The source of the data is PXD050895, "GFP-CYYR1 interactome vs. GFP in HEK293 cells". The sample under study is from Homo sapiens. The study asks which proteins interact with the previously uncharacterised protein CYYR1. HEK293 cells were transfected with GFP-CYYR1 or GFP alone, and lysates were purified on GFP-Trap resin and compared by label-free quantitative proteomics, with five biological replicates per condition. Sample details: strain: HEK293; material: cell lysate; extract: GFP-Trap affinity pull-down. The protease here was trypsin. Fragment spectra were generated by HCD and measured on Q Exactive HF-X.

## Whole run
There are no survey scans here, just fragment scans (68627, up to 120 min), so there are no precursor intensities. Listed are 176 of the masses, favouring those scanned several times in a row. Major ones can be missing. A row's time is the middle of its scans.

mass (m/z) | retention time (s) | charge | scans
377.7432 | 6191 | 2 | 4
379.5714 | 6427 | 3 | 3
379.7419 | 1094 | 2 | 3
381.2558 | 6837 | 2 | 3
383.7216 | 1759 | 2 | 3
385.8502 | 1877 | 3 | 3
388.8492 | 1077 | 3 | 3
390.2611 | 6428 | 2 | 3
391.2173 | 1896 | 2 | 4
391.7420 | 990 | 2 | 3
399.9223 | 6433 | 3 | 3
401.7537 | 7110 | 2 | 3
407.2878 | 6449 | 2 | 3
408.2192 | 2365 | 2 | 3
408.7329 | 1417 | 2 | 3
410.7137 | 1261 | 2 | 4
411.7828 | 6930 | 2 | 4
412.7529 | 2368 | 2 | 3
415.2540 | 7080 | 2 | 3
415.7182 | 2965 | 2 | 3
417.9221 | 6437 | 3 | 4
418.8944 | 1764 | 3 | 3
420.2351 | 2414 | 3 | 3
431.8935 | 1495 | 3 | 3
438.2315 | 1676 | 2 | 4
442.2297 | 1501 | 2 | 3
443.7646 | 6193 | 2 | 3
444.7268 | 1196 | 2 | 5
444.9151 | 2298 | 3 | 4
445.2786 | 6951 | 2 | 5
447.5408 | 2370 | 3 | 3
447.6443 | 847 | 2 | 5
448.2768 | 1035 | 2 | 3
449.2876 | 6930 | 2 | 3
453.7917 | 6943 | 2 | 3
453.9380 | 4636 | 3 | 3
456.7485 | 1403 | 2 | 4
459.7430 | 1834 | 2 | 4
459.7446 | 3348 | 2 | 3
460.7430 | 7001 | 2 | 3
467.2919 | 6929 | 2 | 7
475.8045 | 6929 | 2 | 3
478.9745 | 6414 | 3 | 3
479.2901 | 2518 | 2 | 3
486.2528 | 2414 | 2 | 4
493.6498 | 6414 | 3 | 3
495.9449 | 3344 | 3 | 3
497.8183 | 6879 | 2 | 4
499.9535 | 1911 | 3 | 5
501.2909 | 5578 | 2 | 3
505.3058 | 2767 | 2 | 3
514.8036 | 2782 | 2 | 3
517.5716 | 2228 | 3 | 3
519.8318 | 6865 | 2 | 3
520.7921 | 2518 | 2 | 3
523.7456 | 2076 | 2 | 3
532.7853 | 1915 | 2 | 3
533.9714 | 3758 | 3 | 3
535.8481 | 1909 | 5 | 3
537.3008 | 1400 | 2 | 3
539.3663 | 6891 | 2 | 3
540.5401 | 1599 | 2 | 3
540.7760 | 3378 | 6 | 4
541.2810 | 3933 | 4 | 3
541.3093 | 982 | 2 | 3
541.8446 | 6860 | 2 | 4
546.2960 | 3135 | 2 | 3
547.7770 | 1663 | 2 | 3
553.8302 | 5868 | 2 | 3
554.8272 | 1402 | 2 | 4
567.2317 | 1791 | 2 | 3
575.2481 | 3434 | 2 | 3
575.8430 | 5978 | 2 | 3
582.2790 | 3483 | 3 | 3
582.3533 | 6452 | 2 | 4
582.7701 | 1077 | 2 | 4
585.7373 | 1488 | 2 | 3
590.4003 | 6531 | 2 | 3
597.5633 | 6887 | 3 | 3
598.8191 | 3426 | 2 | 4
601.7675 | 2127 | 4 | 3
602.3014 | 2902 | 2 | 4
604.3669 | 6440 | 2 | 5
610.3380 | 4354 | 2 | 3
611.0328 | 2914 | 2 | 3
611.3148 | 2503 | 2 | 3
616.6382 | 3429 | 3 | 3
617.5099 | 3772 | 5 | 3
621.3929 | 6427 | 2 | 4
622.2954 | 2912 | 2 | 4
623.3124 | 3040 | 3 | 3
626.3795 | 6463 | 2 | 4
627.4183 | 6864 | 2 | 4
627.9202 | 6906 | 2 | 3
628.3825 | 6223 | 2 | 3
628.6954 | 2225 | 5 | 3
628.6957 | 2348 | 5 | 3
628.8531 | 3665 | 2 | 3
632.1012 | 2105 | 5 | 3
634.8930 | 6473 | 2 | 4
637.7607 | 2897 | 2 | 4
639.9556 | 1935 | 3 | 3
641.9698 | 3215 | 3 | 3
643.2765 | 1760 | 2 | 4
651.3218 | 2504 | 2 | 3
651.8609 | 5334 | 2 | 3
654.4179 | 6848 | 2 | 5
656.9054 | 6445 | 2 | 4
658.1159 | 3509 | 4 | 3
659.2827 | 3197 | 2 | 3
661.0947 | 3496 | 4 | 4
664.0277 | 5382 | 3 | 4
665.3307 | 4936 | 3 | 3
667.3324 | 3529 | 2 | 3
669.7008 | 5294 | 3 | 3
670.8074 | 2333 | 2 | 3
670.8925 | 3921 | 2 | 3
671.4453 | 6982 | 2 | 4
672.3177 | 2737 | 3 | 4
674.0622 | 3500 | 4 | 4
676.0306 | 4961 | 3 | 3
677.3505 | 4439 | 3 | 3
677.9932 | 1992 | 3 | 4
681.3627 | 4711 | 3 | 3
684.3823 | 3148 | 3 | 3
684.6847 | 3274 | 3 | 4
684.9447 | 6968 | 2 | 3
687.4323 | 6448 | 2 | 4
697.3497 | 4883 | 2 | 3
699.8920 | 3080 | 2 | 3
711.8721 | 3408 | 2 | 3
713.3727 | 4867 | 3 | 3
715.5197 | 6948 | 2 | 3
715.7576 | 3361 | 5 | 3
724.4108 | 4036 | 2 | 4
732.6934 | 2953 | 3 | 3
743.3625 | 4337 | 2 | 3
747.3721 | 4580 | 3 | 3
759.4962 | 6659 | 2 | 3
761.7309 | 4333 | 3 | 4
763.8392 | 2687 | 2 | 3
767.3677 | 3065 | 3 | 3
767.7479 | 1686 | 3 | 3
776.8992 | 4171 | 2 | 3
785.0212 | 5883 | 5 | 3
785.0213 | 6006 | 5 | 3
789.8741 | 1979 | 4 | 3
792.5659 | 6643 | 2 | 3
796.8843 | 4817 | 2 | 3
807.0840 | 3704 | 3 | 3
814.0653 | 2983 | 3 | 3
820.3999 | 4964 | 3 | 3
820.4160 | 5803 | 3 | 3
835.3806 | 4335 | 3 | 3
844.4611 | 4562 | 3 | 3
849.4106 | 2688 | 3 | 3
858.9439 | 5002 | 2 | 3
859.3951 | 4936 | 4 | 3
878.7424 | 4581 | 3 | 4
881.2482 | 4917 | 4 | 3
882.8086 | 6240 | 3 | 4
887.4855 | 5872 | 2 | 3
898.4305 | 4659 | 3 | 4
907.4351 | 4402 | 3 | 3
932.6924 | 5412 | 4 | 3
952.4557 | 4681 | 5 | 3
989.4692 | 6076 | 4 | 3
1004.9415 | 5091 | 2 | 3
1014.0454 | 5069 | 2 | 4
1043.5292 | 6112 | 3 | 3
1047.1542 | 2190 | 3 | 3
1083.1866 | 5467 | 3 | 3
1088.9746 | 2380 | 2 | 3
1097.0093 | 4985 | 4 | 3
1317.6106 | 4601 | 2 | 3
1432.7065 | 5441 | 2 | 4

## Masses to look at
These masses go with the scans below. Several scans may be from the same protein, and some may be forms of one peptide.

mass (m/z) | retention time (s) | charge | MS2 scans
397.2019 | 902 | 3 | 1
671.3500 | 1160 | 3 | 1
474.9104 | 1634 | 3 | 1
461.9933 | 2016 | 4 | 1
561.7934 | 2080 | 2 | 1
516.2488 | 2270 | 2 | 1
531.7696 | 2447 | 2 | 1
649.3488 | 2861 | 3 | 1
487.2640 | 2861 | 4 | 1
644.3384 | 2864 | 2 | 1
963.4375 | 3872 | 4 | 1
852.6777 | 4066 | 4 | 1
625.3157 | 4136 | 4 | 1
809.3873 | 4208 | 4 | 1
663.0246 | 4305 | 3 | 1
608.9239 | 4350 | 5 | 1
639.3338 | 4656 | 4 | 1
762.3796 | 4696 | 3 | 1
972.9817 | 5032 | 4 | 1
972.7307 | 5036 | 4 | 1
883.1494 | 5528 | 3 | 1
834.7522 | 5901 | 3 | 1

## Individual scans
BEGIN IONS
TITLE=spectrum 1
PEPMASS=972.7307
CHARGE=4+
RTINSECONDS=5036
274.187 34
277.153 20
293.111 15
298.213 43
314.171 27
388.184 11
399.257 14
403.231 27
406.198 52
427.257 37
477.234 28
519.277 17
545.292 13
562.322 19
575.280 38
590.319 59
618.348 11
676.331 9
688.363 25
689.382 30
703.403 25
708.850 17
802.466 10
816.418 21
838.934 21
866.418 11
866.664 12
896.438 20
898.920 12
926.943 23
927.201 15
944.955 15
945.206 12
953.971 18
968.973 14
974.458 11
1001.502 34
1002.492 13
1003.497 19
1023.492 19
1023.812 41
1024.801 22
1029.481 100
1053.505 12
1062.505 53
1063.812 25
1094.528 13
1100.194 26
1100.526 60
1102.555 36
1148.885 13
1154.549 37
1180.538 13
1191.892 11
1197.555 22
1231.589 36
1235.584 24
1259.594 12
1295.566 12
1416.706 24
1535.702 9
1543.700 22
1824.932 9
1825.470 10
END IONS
Peak identities: nothing assigned
Candidate: not identified

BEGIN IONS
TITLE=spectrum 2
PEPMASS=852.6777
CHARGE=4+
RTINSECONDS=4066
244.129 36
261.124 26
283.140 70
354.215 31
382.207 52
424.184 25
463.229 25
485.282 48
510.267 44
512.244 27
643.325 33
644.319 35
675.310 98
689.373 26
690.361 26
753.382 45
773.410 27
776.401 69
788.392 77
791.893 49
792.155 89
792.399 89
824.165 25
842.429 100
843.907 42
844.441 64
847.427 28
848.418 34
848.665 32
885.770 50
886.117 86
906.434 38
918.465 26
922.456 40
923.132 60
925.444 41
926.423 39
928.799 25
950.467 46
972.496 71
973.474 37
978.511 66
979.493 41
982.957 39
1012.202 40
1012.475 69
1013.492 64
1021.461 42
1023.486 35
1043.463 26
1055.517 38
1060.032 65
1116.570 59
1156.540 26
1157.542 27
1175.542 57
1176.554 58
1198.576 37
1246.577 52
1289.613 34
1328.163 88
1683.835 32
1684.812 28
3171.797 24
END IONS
Peak identities:
- y4+, 512.244
- y5+ +Y, 675.310
- y6+ +I, 788.392
- y7+ +H, 925.444
- y7++, 463.229
- y8+ +S, 1012.475
- y9+ +Y, 1175.542
- y10+ +A, 1246.577
- y14+, 1683.835
- y14++, 842.429
- y17++ +GSK, 978.511
- y18++ +Y, 1060.032
- y19++ +L, 1116.570
- y22++ +PYY, 1328.163
- y22+++, 885.770
- y27+++, 1055.517
- y27++++, 791.893
- b2+ +DK, 244.129
- b7+, 753.382
- b9+ +PY, 1013.492
- b10+ +Y, 1176.554
- y9-H2O+, 1157.542
- prec-NH3++++, 848.418
- int PY, 261.124
- int PAN, 283.140
- int PANV, 382.207
- int PYY, 424.184
- int PANVQ, 510.267
- prec-NH3++++ 13C, 848.665
Candidate: DKPANVQPYYLYGSKPLNIAYSHIYSSYR (near certain, 99%)
Protein: Cytoplasmic FMR1-interacting protein 2 (CYFIP2, Q96F07)

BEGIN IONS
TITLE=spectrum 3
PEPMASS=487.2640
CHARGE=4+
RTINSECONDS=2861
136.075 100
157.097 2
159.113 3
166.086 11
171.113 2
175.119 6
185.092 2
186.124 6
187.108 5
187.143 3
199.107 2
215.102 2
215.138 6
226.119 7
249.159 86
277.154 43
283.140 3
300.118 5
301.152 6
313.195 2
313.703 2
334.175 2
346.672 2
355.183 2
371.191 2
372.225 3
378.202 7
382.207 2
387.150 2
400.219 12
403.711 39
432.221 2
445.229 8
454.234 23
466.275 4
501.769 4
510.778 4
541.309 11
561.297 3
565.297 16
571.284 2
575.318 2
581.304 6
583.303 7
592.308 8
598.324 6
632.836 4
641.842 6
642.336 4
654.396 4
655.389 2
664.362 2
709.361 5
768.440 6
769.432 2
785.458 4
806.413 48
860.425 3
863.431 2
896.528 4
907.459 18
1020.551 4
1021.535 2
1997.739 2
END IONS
Peak identities:
- y1+ +F, 166.086
- y5+, 565.297
- y6+ +V, 664.362
- b2+ +GV, 157.097
- b3+ +R, 313.195
- b5+ +VE, 541.309
- b6+ +L, 654.396
- b7+ +N, 768.440
- b8+ +K, 896.528
- b11++ +PSD, 598.324
- b12++ +S, 641.842
- b16+++, 561.297
- b12-H2O++, 632.836
Candidate: GVRVELNKPSDSVGKDVF (very likely, 90%)
Protein: Egl nine homolog 1 (EGLN1, Q9GZT9)
Apparently also in the isolation window: YLYLTPQDYKR, charge 3, m/z 487.26; its peaks: y1+ 175.119, b2+ 277.154, y3+ 466.275, y4+ 581.304, y5+ 709.361, y6+ 806.413, y7+ 907.459, y8+ 1020.551

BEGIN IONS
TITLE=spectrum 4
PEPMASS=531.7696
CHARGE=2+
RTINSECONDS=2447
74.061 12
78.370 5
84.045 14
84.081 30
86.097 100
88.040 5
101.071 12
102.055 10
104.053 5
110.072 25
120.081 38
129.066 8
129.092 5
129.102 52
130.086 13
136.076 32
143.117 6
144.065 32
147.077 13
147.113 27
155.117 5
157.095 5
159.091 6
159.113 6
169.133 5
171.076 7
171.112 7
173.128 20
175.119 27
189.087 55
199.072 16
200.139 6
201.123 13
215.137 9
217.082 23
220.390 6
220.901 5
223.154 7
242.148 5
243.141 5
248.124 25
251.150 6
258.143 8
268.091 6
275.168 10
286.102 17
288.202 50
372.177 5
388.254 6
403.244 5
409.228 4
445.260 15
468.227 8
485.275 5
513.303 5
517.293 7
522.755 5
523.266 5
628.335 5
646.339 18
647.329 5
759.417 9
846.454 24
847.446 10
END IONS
Peak identities:
- y1+ +K, 147.113
- y2+ +Q, 275.168
- y3+ +L, 388.254
- y4+ +E, 517.293
- y5+ +E, 646.339
- y6+ +L, 759.417
- y7+ +S, 846.454
- b2+ +DT, 217.082
- y1-H2O+, 129.102
- y1-NH3+, 130.086
- y2-NH3+, 258.143
- y5-H2O+, 628.335
- b2-H2O+, 199.072
- b3-H2O+, 286.102
- a1+, 88.040
- a2+, 189.087
- prec-H2O++, 522.755
- int LEE, 372.177
- imm(T), 74.061
- imm(E-H2O), 84.045
- imm(K-NH3), 84.081
- imm(L/I), 86.097
- imm(Q), 101.071
- imm(E), 102.055
Candidate: DTSLEELQK (near certain, 99%)
Protein: Stathmin-3 (STMN3, Q9NZ72)

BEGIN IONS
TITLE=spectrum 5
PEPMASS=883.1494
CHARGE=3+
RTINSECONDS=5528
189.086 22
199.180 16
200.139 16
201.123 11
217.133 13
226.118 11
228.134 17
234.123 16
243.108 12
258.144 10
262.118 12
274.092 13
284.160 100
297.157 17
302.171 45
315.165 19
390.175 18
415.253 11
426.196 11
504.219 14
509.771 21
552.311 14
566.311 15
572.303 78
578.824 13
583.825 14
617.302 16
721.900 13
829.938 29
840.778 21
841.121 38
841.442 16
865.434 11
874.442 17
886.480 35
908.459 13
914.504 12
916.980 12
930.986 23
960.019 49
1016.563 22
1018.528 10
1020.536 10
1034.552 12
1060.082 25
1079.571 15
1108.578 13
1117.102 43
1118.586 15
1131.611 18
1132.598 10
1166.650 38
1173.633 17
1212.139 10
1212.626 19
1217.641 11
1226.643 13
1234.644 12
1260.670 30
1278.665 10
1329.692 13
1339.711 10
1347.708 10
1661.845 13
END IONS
Peak identities:
- y6+, 572.303
- y11+, 1166.650
- y11++, 583.825
- y12+ +Y, 1329.692
- y13++ +L, 721.900
- y15++ +TD, 829.938
- y16++ +L, 886.480
- y17++ +F, 960.019
- y18++ +L, 1016.563
- y19++ +S, 1060.082
- y20++ +N, 1117.102
- y21++ +I, 1173.633
- b2+ +ST, 189.086
- b3+ +L, 302.171
- b4+ +I, 415.253
- y2-H2O+, 258.144
- y20-NH3++, 1108.578
- b3-H2O+, 284.160
- int IN-CO, 200.139
- int SL, 201.123
- int PGA, 226.118
- int IN, 228.134
- int PGAA, 297.157
- int INS, 315.165
- int PGAAE, 426.196
Candidate: STLINSLFLTDLYPERVIPGAAEK (near certain, 99%)
Protein: Septin-2 (SEPTIN2, Q15019)

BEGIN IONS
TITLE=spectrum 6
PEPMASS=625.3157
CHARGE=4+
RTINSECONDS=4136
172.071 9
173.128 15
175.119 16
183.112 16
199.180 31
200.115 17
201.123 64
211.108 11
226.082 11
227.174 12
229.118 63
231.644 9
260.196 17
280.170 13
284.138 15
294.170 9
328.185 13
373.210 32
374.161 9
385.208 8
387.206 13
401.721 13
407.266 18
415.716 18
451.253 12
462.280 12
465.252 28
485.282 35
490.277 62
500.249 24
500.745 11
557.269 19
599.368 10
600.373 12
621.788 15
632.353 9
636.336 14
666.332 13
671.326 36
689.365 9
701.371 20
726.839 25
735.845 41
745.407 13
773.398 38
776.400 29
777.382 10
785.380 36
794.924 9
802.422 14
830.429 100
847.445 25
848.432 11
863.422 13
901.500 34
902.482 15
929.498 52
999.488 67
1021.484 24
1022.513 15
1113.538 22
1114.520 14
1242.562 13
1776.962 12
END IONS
Peak identities:
- y2+ +LK, 260.196
- y3+ +F, 407.266
- y5+ +ND, 636.336
- y8+ +PEH, 999.488
- y8++, 500.249
- y9+ +N, 1113.538
- y9++, 557.269
- y10+ +E, 1242.562
- y10++, 621.788
- y11++ +V, 671.326
- y12++ +E, 735.845
- y13++ +V, 785.380
- b4+, 490.277
- b5++ +P, 294.170
- b6+ +W, 773.398
- b6++, 387.206
- b7+ +G, 830.429
- b7++, 415.716
- b8+ +V, 929.498
- b8++, 465.252
- b15++, 863.422
- y12-H2O++, 726.839
- a4+, 462.280
- a8+, 901.500
- int VE-CO, 201.123
- int VE-H2O, 211.108
- int VE, 229.118
- int PW, 284.138
- int VVE, 328.185
- int GVVE, 385.208
Candidate: GRLYPWGVVEVENPEHNDFLK (near certain, 99%)
Protein: Septin-2 (SEPTIN2, Q15019)

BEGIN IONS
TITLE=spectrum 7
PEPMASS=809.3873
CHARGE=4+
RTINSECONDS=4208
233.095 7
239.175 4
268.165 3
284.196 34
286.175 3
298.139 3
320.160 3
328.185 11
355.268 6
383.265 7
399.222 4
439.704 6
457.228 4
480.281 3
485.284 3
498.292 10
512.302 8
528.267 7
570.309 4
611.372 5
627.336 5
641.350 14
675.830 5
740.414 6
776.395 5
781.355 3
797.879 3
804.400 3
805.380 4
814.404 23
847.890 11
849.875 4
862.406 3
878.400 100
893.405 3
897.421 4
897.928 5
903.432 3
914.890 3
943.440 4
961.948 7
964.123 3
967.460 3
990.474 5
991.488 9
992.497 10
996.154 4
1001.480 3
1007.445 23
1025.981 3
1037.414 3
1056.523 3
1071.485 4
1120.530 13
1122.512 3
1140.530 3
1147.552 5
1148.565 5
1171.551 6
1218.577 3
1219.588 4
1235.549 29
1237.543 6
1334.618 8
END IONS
Peak identities:
- y9+, 1237.543
- y10++ +L, 675.830
- y13++ +TQD, 847.890
- y14++ +V, 897.421
- y15++ +E, 961.948
- y16++ +Q, 1025.981
- y24+++, 1001.480
- b2+ +TM, 233.095
- b9+, 1071.485
- b17-H2O++, 990.474
- b19-H2O++, 1140.530
- y14++ 13C, 897.928
Candidate: TMLITHMQDLQEVTQDLHYENFRSER (very likely, 90%)
Protein: Septin-2 (SEPTIN2, Q15019)

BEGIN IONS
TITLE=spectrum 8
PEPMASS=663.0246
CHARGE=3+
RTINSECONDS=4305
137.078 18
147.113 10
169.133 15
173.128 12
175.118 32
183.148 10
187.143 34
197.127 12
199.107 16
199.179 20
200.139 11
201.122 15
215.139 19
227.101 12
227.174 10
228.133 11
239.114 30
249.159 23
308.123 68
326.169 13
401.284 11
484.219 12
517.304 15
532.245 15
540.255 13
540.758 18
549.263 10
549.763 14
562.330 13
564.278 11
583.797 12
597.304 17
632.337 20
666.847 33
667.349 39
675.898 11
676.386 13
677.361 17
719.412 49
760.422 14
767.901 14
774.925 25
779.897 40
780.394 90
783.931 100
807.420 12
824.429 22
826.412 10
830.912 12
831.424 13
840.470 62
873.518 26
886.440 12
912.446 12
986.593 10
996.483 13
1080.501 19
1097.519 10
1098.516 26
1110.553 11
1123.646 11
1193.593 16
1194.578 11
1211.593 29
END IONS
Peak identities:
- y1+ +R, 175.118
- y5+, 517.304
- y6+ +D, 632.337
- y7+ +K, 760.422
- y8+ +L, 873.518
- y9+ +I, 986.593
- y10+ +H, 1123.646
- y10++, 562.330
- y12++ +VQ, 675.898
- y13++ +S, 719.412
- y14++ +E, 783.931
- y15++ +I, 840.470
- b3+ +SGY, 308.123
- y14-H2O++, 774.925
- b5-H2O+, 532.245
- b10-NH3+, 1097.519
- b10-NH3++, 549.263
Candidate: SGYIESVQHILKDVSGVR (near certain, 99%)
Protein: Mitochondrial genome maintenance exonuclease 1 (MGME1, Q9BQP7)

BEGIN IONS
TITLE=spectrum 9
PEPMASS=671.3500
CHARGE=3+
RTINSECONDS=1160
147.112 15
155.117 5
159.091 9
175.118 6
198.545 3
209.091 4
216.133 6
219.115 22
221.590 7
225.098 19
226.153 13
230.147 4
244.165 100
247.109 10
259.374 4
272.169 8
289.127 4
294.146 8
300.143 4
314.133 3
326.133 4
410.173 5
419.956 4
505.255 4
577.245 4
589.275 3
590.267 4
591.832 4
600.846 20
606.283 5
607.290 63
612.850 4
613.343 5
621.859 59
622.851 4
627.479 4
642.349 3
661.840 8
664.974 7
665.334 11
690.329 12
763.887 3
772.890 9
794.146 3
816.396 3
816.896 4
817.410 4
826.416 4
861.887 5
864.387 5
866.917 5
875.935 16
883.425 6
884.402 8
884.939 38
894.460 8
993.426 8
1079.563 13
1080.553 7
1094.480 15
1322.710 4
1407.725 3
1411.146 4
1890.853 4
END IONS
Peak identities:
- y1+ +K, 147.112
- y2+ +P, 244.165
- y13+, 1322.710
- b2+ +HS, 225.098
- b5+ +HSQ, 577.245
- b5++, 289.127
- b6+ +L, 690.329
- b17++, 884.939
- y2-H2O+, 226.153
- b17-H2O++, 875.935
Candidate: HSHSQLPVGTGNKRPGDPK (very likely, 90%)
Protein: Cyclin-T1 (CCNT1, O60563)

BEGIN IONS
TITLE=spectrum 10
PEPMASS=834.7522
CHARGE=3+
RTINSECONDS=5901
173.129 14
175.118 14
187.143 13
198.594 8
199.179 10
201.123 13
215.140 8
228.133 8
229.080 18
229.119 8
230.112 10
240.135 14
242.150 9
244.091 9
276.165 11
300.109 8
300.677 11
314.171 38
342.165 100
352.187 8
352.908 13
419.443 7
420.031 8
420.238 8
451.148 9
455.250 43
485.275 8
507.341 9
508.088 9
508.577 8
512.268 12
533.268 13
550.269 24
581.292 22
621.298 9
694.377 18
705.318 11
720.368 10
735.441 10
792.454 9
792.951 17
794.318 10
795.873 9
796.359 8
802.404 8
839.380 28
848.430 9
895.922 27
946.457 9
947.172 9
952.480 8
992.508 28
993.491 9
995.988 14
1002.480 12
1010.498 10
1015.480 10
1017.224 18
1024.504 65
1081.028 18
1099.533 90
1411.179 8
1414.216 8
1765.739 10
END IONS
Peak identities:
- y1+ +R, 175.118
- y2+ +T, 276.165
- y4+ +QE, 533.268
- y6+ +GD, 705.318
- y9+ +PSL, 1002.480
- y10+ +P, 1099.533
- y10++, 550.269
- y14++, 795.873
- y15++ +S, 839.380
- y16++ +L, 895.922
- y17++ +I, 952.480
- y18++ +S, 995.988
- y19++ +G, 1024.504
- y20++ +L, 1081.028
- b2+ +(ac)-AD, 229.080
- b3+ +L, 342.165
- b4+ +L, 455.250
- b5+ +G, 512.268
- y19-H2O++, 1015.480
- b6-H2O+, 581.292
- b7-H2O+, 694.377
- a3+, 314.171
- int SI-CO, 173.129
- int SI, 201.123
- int DL, 229.119
- int DQ, 244.091
- int SSM(ox)E, 451.148
Candidate: (ac)-ADLLGSILSSM(ox)EKPPSLGDQETR (near certain, 99%)
Protein: Sperm-associated antigen 7 (SPAG7, O75391)

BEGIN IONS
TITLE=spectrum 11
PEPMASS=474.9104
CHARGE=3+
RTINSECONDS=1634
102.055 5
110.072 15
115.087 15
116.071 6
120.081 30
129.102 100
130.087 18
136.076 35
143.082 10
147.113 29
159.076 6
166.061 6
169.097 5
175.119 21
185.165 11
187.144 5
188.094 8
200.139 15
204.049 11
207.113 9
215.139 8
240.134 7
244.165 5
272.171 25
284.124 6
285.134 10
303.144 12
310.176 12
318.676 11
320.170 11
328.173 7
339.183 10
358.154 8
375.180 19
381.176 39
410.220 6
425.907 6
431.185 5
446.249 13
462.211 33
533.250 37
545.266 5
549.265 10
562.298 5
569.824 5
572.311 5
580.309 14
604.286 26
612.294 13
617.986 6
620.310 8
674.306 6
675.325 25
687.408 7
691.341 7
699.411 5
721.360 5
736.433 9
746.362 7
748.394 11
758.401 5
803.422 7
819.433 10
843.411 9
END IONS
Peak identities:
- y1+ +R, 175.119
- y3+ +PC, 375.180
- y3++, 188.094
- y4+ +S, 462.211
- y5+ +A, 533.250
- y6+ +A, 604.286
- y7+ +A, 675.325
- y8+ +A, 746.362
- y9+ +P, 843.411
- y13++, 612.294
- b2+ +AK, 200.139
- b6+, 580.309
- b7++ +P, 339.183
- b8+ +A, 748.394
- b9+ +A, 819.433
- b9++, 410.220
- y3-NH3+, 358.154
- b6-H2O+, 562.298
- int PAA, 240.134
- int PAD, 284.124
- int PPAD, 381.176
- int PPADPA, 549.265
Candidate: AKPPADPAAAASPCR (near certain, 99%)
Protein: Egl nine homolog 1 (EGLN1, Q9GZT9)

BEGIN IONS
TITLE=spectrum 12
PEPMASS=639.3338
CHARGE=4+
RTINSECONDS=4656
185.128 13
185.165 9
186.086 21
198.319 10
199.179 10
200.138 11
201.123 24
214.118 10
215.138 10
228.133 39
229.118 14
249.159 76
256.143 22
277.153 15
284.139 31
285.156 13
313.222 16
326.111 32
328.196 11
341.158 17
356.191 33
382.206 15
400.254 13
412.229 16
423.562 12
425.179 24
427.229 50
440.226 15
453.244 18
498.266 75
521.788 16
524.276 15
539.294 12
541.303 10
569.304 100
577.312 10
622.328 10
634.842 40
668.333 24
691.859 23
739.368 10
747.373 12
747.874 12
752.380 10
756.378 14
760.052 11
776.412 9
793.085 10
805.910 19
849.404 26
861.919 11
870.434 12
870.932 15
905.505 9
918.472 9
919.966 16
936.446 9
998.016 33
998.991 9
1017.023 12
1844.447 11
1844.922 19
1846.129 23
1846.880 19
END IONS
Peak identities:
- y7+, 905.505
- y8++ +H, 521.788
- y10++ +PE, 634.842
- y10+++, 423.562
- y11++ +N, 691.859
- y12++ +E, 756.378
- y13++ +V, 805.910
- y14++ +E, 870.434
- y15++ +V, 919.966
- y17++ +GV, 998.016
- y19+++ +PW, 760.052
- b2+ +LY, 277.153
- y3-NH3++, 200.138
- y9-H2O++, 577.312
- y12-H2O++, 747.373
- y12-NH3++, 747.874
- y14-NH3++, 861.919
- b3-H2O+, 356.191
- a2+, 249.159
- int PWG, 341.158
- int PWGV, 440.226
- int PWGVV, 539.294
- int PWGVVE, 668.333
- y14++ 13C, 870.932
Candidate: LYPWGVVEVENPEHNDFLKLR (near certain, 99%)
Protein: Septin-2 (SEPTIN2, Q15019)

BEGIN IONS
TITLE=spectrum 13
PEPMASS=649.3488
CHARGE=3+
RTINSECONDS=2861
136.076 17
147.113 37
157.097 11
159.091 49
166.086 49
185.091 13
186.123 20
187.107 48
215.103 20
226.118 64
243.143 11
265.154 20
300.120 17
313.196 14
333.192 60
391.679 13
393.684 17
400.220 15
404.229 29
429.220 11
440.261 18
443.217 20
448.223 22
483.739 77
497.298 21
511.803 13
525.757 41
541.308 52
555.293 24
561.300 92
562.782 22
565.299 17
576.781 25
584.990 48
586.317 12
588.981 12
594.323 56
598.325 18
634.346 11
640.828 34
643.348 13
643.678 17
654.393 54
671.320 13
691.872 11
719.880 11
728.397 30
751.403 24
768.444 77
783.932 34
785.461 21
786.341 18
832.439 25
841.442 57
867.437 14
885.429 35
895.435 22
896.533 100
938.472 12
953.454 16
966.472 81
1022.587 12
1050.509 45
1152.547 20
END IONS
Same neutral mass as scan 3, in a different charge state and at about the same time. The peaks in common include scan 3's b3+, b5+, b6+, b7+, b8+, b11++, y1+ and y5+.
Peak identities:
- y1+ +F, 166.086
- y2+ +V, 265.154
- y5+ +GKD, 565.299
- y7+ +SV, 751.403
- y9+ +SD, 953.454
- y10+ +P, 1050.509
- y10++, 525.757
- b2+ +GV, 157.097
- b3+ +R, 313.196
- b5+ +VE, 541.308
- b6+ +L, 654.393
- b7+ +N, 768.444
- b8+ +K, 896.533
- b9++ +P, 497.298
- b11++ +SD, 598.325
- b14++ +SVG, 719.880
- b15++ +K, 783.932
- b16++ +D, 841.442
- b8-NH3++, 440.261
- b16-H2O++, 832.439
- prec-H2O+++, 643.348
- prec-NH3+++, 643.678
- int PSD, 300.120
- int VGKD, 400.220
Candidate: GVRVELNKPSDSVGKDVF (near certain, 99%)
Protein: Egl nine homolog 1 (EGLN1, Q9GZT9)

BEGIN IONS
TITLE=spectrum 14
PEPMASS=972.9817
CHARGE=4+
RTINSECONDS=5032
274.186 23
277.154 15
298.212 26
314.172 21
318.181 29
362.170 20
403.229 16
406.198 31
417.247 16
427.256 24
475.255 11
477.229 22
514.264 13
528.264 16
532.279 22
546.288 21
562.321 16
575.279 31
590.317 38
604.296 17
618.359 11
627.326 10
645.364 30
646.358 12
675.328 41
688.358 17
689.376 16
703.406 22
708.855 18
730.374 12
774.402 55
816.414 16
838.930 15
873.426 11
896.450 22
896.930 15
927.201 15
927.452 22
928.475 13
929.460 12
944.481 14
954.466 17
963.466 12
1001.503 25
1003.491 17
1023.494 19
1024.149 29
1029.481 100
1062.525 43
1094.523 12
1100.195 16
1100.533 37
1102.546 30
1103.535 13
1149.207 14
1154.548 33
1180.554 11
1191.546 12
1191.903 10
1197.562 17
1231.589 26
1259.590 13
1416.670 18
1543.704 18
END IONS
Peak identities:
- y2+ +VR, 274.186
- y3+ +E, 403.229
- y5+ +GD, 575.279
- y6+ +I, 688.358
- y7+ +Q, 816.414
- y8+ +Q, 944.481
- y9+ +G, 1001.503
- y10+ +T, 1102.546
- y11+ +E, 1231.589
- y13++ +GK, 708.855
- y15++ +FL, 838.930
- y16++ +D, 896.450
- y18++ +VD, 1003.491
- y30+++, 1100.533
- b3+ +LAL, 298.212
- b4+ +E, 427.256
- b5+ +Y, 590.317
- b6+ +I, 703.406
- b21++, 1180.554
- b26+++, 963.466
- y8-NH3+, 927.452
- a5+, 562.321
- int ALE, 314.172
- int FLG, 318.181
- int LEY, 406.198
Candidate: LALEYIVPCM(ox)N(-nh3)KHGICVVDDFLGKETGQQIGDEVR (toss-up, 60%)
Protein: Egl nine homolog 1 (EGLN1, Q9GZT9), if the peptide is right

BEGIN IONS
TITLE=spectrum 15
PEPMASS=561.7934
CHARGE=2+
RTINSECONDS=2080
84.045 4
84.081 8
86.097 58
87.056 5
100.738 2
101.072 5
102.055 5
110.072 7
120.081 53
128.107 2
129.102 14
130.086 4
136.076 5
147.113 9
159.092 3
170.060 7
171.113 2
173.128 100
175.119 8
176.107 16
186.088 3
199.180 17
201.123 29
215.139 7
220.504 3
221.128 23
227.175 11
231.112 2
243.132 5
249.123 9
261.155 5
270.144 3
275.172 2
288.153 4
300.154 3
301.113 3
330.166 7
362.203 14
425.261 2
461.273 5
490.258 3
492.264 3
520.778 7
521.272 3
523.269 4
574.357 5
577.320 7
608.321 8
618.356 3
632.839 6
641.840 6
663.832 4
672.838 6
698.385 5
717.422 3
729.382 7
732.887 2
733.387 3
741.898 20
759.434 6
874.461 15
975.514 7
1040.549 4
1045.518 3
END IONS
Peak identities:
- y1+ +K, 147.113
- y2+ +Q, 275.172
- y3+ +S, 362.203
- y4+ +V, 461.273
- y5+ +L, 574.357
- y7+ +GQ, 759.434
- y8+ +D, 874.461
- y9+ +T, 975.514
- b2+ +FT, 249.123
- y1-H2O+, 129.102
- y1-NH3+, 130.086
- b2-H2O+, 231.112
- a2+, 221.128
- int DGQ, 301.113
- imm(Q-NH3), 84.045
- imm(K-NH3), 84.081
- imm(L/I), 86.097
- imm(Q), 101.072
- imm(F), 120.081
Candidate: FTDGQLVSQK (near certain, 99%)
Protein: Egl nine homolog 1 (EGLN1, Q9GZT9)

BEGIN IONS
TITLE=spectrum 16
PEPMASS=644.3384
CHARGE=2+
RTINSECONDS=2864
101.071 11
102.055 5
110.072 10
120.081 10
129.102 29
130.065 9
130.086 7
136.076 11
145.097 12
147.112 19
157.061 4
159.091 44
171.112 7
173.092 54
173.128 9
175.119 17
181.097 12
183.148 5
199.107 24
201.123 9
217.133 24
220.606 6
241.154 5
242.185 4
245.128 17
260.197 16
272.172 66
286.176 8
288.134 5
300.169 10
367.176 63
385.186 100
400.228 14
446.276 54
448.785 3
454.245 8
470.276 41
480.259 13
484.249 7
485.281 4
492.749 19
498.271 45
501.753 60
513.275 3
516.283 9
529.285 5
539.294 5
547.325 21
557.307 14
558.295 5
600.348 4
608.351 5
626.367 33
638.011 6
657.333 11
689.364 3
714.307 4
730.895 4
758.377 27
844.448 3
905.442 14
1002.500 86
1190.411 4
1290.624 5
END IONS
Peak identities:
- y1+ +R, 175.119
- y3+ +PQ, 400.228
- y5+ +QE, 657.333
- y6+ +T, 758.377
- y7+ +F, 905.442
- y8+ +P, 1002.500
- y8++, 501.753
- y9++ +I, 558.295
- b2+ +TA, 173.092
- b3+ +I, 286.176
- y8-H2O++, 492.749
- a2+, 145.097
- imm(Q), 101.071
- imm(E), 102.055
- imm(F), 120.081
Candidate: TAIPFTQEPQR (near certain, 99%)
Protein: Cytoplasmic FMR1-interacting protein 2 (CYFIP2, Q96F07)

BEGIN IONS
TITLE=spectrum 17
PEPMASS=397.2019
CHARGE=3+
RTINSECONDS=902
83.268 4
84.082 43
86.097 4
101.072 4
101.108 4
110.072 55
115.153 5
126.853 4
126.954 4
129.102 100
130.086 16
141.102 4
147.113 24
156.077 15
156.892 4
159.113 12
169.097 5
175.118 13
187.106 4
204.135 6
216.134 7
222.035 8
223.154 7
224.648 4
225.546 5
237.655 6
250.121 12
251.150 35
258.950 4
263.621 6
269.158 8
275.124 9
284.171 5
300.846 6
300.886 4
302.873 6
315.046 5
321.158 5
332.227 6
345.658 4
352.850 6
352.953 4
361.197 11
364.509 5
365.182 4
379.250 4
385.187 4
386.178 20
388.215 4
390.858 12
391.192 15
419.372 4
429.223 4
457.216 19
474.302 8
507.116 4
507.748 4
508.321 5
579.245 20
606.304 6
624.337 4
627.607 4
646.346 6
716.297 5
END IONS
Peak identities:
- y1+ +K, 147.113
- y2+ +G, 204.135
- y3+ +K, 332.227
- y5+ +AA, 474.302
- y5++, 237.655
- y7+ +GD, 646.346
- b3+ +RDN, 386.178
- b4+ +A, 457.216
- b7+ +SGD, 716.297
- y1-H2O+, 129.102
- y1-NH3+, 130.086
- y2-NH3+, 187.106
- b5-H2O++, 263.621
- a4+, 429.223
- prec-H2O+++, 391.192
- imm(K-NH3), 84.082
- imm(K), 101.108
Candidate: RDNASGDAAKGK (near certain, 99%)
Protein: Egl nine homolog 1 (EGLN1, Q9GZT9)

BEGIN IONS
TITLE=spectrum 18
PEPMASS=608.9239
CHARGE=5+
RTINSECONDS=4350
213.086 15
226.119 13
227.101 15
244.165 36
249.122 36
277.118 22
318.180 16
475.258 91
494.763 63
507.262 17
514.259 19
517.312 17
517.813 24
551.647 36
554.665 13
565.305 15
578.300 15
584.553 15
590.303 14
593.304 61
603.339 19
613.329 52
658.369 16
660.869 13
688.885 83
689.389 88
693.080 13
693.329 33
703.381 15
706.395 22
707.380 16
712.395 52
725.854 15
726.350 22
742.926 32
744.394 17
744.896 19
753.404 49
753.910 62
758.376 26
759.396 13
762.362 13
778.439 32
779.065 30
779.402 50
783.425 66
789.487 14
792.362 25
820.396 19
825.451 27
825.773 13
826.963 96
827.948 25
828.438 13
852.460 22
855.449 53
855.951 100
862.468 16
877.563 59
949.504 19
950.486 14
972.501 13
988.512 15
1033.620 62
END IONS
Peak identities: nothing assigned
Candidate: no reliable match

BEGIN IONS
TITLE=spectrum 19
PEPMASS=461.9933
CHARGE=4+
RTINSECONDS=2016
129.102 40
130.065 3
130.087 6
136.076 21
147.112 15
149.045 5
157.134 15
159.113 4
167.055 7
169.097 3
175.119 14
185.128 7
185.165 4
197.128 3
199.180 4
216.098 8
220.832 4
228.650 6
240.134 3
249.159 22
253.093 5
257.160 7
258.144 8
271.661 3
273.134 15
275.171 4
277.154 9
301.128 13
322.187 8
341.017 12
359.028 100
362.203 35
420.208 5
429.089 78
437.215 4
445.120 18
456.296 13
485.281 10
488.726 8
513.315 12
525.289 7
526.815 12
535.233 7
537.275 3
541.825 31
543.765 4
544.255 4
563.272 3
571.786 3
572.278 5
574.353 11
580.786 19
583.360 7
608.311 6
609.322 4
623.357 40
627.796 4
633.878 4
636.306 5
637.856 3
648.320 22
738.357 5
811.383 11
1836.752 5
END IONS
Against scan 15, the neutral mass is about 722.37 Da heavier. Recurring here: scan 15's y1+, y2+, y3+ and y5+.
Peak identities:
- y1+ +K, 147.112
- y2+ +Q, 275.171
- y3+ +S, 362.203
- y5+ +LV, 574.353
- b2+ +AL, 185.128
- b3+ +H, 322.187
- b4+ +D, 437.215
- b10++, 543.765
- b11++ +G, 572.278
- b12++ +Q, 636.306
- y1-H2O+, 129.102
- y1-NH3+, 130.087
- y2-H2O+, 257.160
- y2-NH3+, 258.144
- b11-H2O++, 563.272
- b12-NH3++, 627.796
- a2+, 157.134
Candidate: ALHDTGKFTDGQLVSQK (near certain, 99%)
Protein: Egl nine homolog 1 (EGLN1, Q9GZT9)

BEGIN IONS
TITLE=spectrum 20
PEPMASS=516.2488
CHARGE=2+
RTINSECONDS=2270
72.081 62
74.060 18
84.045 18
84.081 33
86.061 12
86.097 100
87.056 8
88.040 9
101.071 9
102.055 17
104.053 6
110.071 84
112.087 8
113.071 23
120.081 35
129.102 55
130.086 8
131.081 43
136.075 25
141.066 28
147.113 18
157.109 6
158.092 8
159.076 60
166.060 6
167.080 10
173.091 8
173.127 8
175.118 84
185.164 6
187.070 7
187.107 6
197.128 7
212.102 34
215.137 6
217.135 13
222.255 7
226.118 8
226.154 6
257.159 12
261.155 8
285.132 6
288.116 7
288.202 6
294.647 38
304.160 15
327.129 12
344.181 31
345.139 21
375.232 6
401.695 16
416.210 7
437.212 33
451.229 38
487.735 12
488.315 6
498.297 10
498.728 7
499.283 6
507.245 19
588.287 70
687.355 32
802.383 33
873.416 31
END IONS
Peak identities:
- y1+ +R, 175.118
- y2+ +E, 304.160
- y3+ +F, 451.229
- y7+, 873.416
- y7++, 437.212
- y8++ +T, 487.735
- b2+ +GT, 159.076
- y1-H2O+, 157.109
- y1-NH3+, 158.092
- b2-H2O+, 141.066
- a2+, 131.081
- prec-H2O++, 507.245
- imm(T), 74.060
- imm(E-H2O), 84.045
- imm(E), 102.055
- imm(H), 110.071
- imm(R-NH3), 112.087
- imm(F), 120.081
Candidate: GTSHTPFER (toss-up, 55%)
Protein: Epithelial cell-transforming sequence 2 oncogene-like (ECT2L, Q008S8), if the peptide is right

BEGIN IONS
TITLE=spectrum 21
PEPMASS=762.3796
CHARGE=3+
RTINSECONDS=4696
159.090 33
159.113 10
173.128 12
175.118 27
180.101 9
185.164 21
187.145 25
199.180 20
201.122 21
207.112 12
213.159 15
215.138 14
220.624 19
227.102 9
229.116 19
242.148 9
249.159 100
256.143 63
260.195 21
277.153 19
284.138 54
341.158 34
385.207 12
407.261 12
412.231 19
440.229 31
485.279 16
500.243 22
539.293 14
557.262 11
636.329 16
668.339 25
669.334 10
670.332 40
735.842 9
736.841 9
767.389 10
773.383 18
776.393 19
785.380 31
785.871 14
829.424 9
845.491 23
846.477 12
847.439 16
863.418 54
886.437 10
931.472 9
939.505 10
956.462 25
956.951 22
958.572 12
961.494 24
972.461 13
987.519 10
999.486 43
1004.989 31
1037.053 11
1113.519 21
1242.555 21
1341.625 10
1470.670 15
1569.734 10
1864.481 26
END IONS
Compared with scan 6, this peptide measures about 213.12 Da lighter. Recurring here: scan 6's y5+, y8+, y8++, y9+, y9++, y10+, y12++ and y13++. Moved by the same mass: that scan's b4+ to 277.153 (b2+ here).
Peak identities:
- y2+ +LK, 260.195
- y3+ +F, 407.261
- y5+ +ND, 636.329
- y6+ +H, 773.383
- y8+ +PE, 999.486
- y8++, 500.243
- y9+ +N, 1113.519
- y9++, 557.262
- y10+ +E, 1242.555
- y11+ +V, 1341.625
- y12+ +E, 1470.670
- y12++, 735.842
- y13+ +V, 1569.734
- y13++, 785.380
- y15++ +GV, 863.418
- y16++ +W, 956.462
- y17++ +P, 1004.989
- b2+ +LY, 277.153
- a2+, 249.159
- int PWG, 341.158
- int GVVE, 385.207
- int PWGVV, 539.293
- imm(W), 159.090
Candidate: LYPWGVVEVENPEHNDFLK (near certain, 99%)
Protein: Septin-2 (SEPTIN2, Q15019)

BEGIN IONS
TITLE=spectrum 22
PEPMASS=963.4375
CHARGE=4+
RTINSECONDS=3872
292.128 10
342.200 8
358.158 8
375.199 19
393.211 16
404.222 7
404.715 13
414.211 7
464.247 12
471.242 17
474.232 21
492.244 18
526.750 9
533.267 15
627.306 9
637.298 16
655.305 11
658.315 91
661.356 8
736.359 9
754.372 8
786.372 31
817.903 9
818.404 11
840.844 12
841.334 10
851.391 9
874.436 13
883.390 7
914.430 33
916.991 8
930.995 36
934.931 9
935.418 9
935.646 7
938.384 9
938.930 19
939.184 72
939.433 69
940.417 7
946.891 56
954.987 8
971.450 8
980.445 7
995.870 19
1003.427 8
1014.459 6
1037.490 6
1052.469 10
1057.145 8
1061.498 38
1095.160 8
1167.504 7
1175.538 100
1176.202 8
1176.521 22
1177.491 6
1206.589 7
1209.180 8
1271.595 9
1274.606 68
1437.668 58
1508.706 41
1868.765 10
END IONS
Peak identities:
- y3+ +QTR, 404.222
- y4+ +E, 533.267
- y5+ +K, 661.356
- y6++ +F, 404.715
- y8++ +ED, 526.750
- y16++, 995.870
- b3+ +ILD, 342.200
- b4+ +E, 471.242
- b10+, 1206.589
- b15++, 930.995
- y14-H3PO4++, 840.844
- y16-H3PO4++, 946.891
- y17-H3PO4++, 1003.427
- prec-H3PO4++++, 938.930
- prec-H3PO4++++ 13C, 939.184
- prec-H3PO4++++ 13C2, 939.433
Candidate: ILDEIEEHNIKIYHLPDAES(ph)DEDEDFKEQTR (likely, 80%)
Protein: Septin-2 (SEPTIN2, Q15019), if the peptide is right

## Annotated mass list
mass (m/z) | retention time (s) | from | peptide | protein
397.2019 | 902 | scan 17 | RDNASGDAAKGK | EGLN1
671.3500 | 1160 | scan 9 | HSHSQLPVGTGNKRPGDPK | CCNT1
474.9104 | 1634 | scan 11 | AKPPADPAAAASPCR | EGLN1
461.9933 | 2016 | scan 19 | ALHDTGKFTDGQLVSQK | EGLN1
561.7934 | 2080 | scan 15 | FTDGQLVSQK | EGLN1
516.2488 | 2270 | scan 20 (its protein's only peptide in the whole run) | GTSHTPFER (uncertain) | ECT2L, if the peptide is right (rests on one peptide)
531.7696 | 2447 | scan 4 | DTSLEELQK | STMN3
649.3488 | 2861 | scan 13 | GVRVELNKPSDSVGKDVF | EGLN1
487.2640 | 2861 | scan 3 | GVRVELNKPSDSVGKDVF | EGLN1
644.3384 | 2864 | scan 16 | TAIPFTQEPQR | CYFIP2
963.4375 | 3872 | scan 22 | ILDEIEEHNIKIYHLPDAES(ph)DEDEDFKEQTR (uncertain) | SEPTIN2, if the peptide is right
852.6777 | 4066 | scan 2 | DKPANVQPYYLYGSKPLNIAYSHIYSSYR | CYFIP2
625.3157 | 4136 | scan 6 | GRLYPWGVVEVENPEHNDFLK | SEPTIN2
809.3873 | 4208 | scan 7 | TMLITHMQDLQEVTQDLHYENFRSER | SEPTIN2
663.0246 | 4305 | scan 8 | SGYIESVQHILKDVSGVR | MGME1
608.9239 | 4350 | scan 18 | unlabelled | -
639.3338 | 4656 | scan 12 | LYPWGVVEVENPEHNDFLKLR | SEPTIN2
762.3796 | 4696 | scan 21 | LYPWGVVEVENPEHNDFLK | SEPTIN2
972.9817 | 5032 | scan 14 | LALEYIVPCM(ox)N(-nh3)KHGICVVDDFLGKETGQQIGDEVR (uncertain) | EGLN1, if the peptide is right
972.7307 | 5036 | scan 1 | unlabelled | -
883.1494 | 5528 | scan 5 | STLINSLFLTDLYPERVIPGAAEK | SEPTIN2
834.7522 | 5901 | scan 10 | (ac)-ADLLGSILSSM(ox)EKPPSLGDQETR | SPAG7

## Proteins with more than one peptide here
- Scans 2 and 16: 2 peptides of Cytoplasmic FMR1-interacting protein 2 (CYFIP2, Q96F07). These scans cover residues 891-930 of its 1278 residues.
- Scans 3, 11, 13, 15, 17 and 19: 5 peptides of Egl nine homolog 1 (EGLN1, Q9GZT9). These scans cover residues 100-111, 114-128, 228-244 and 409-426 of its 426 residues. Scan 14 may belong here too.
- Scans 5, 6, 7, 12 and 21: 5 peptides of Septin-2 (SEPTIN2, Q15019). These scans cover residues 51-74 and 255-303 of its 361 residues. Scan 22 may belong here too.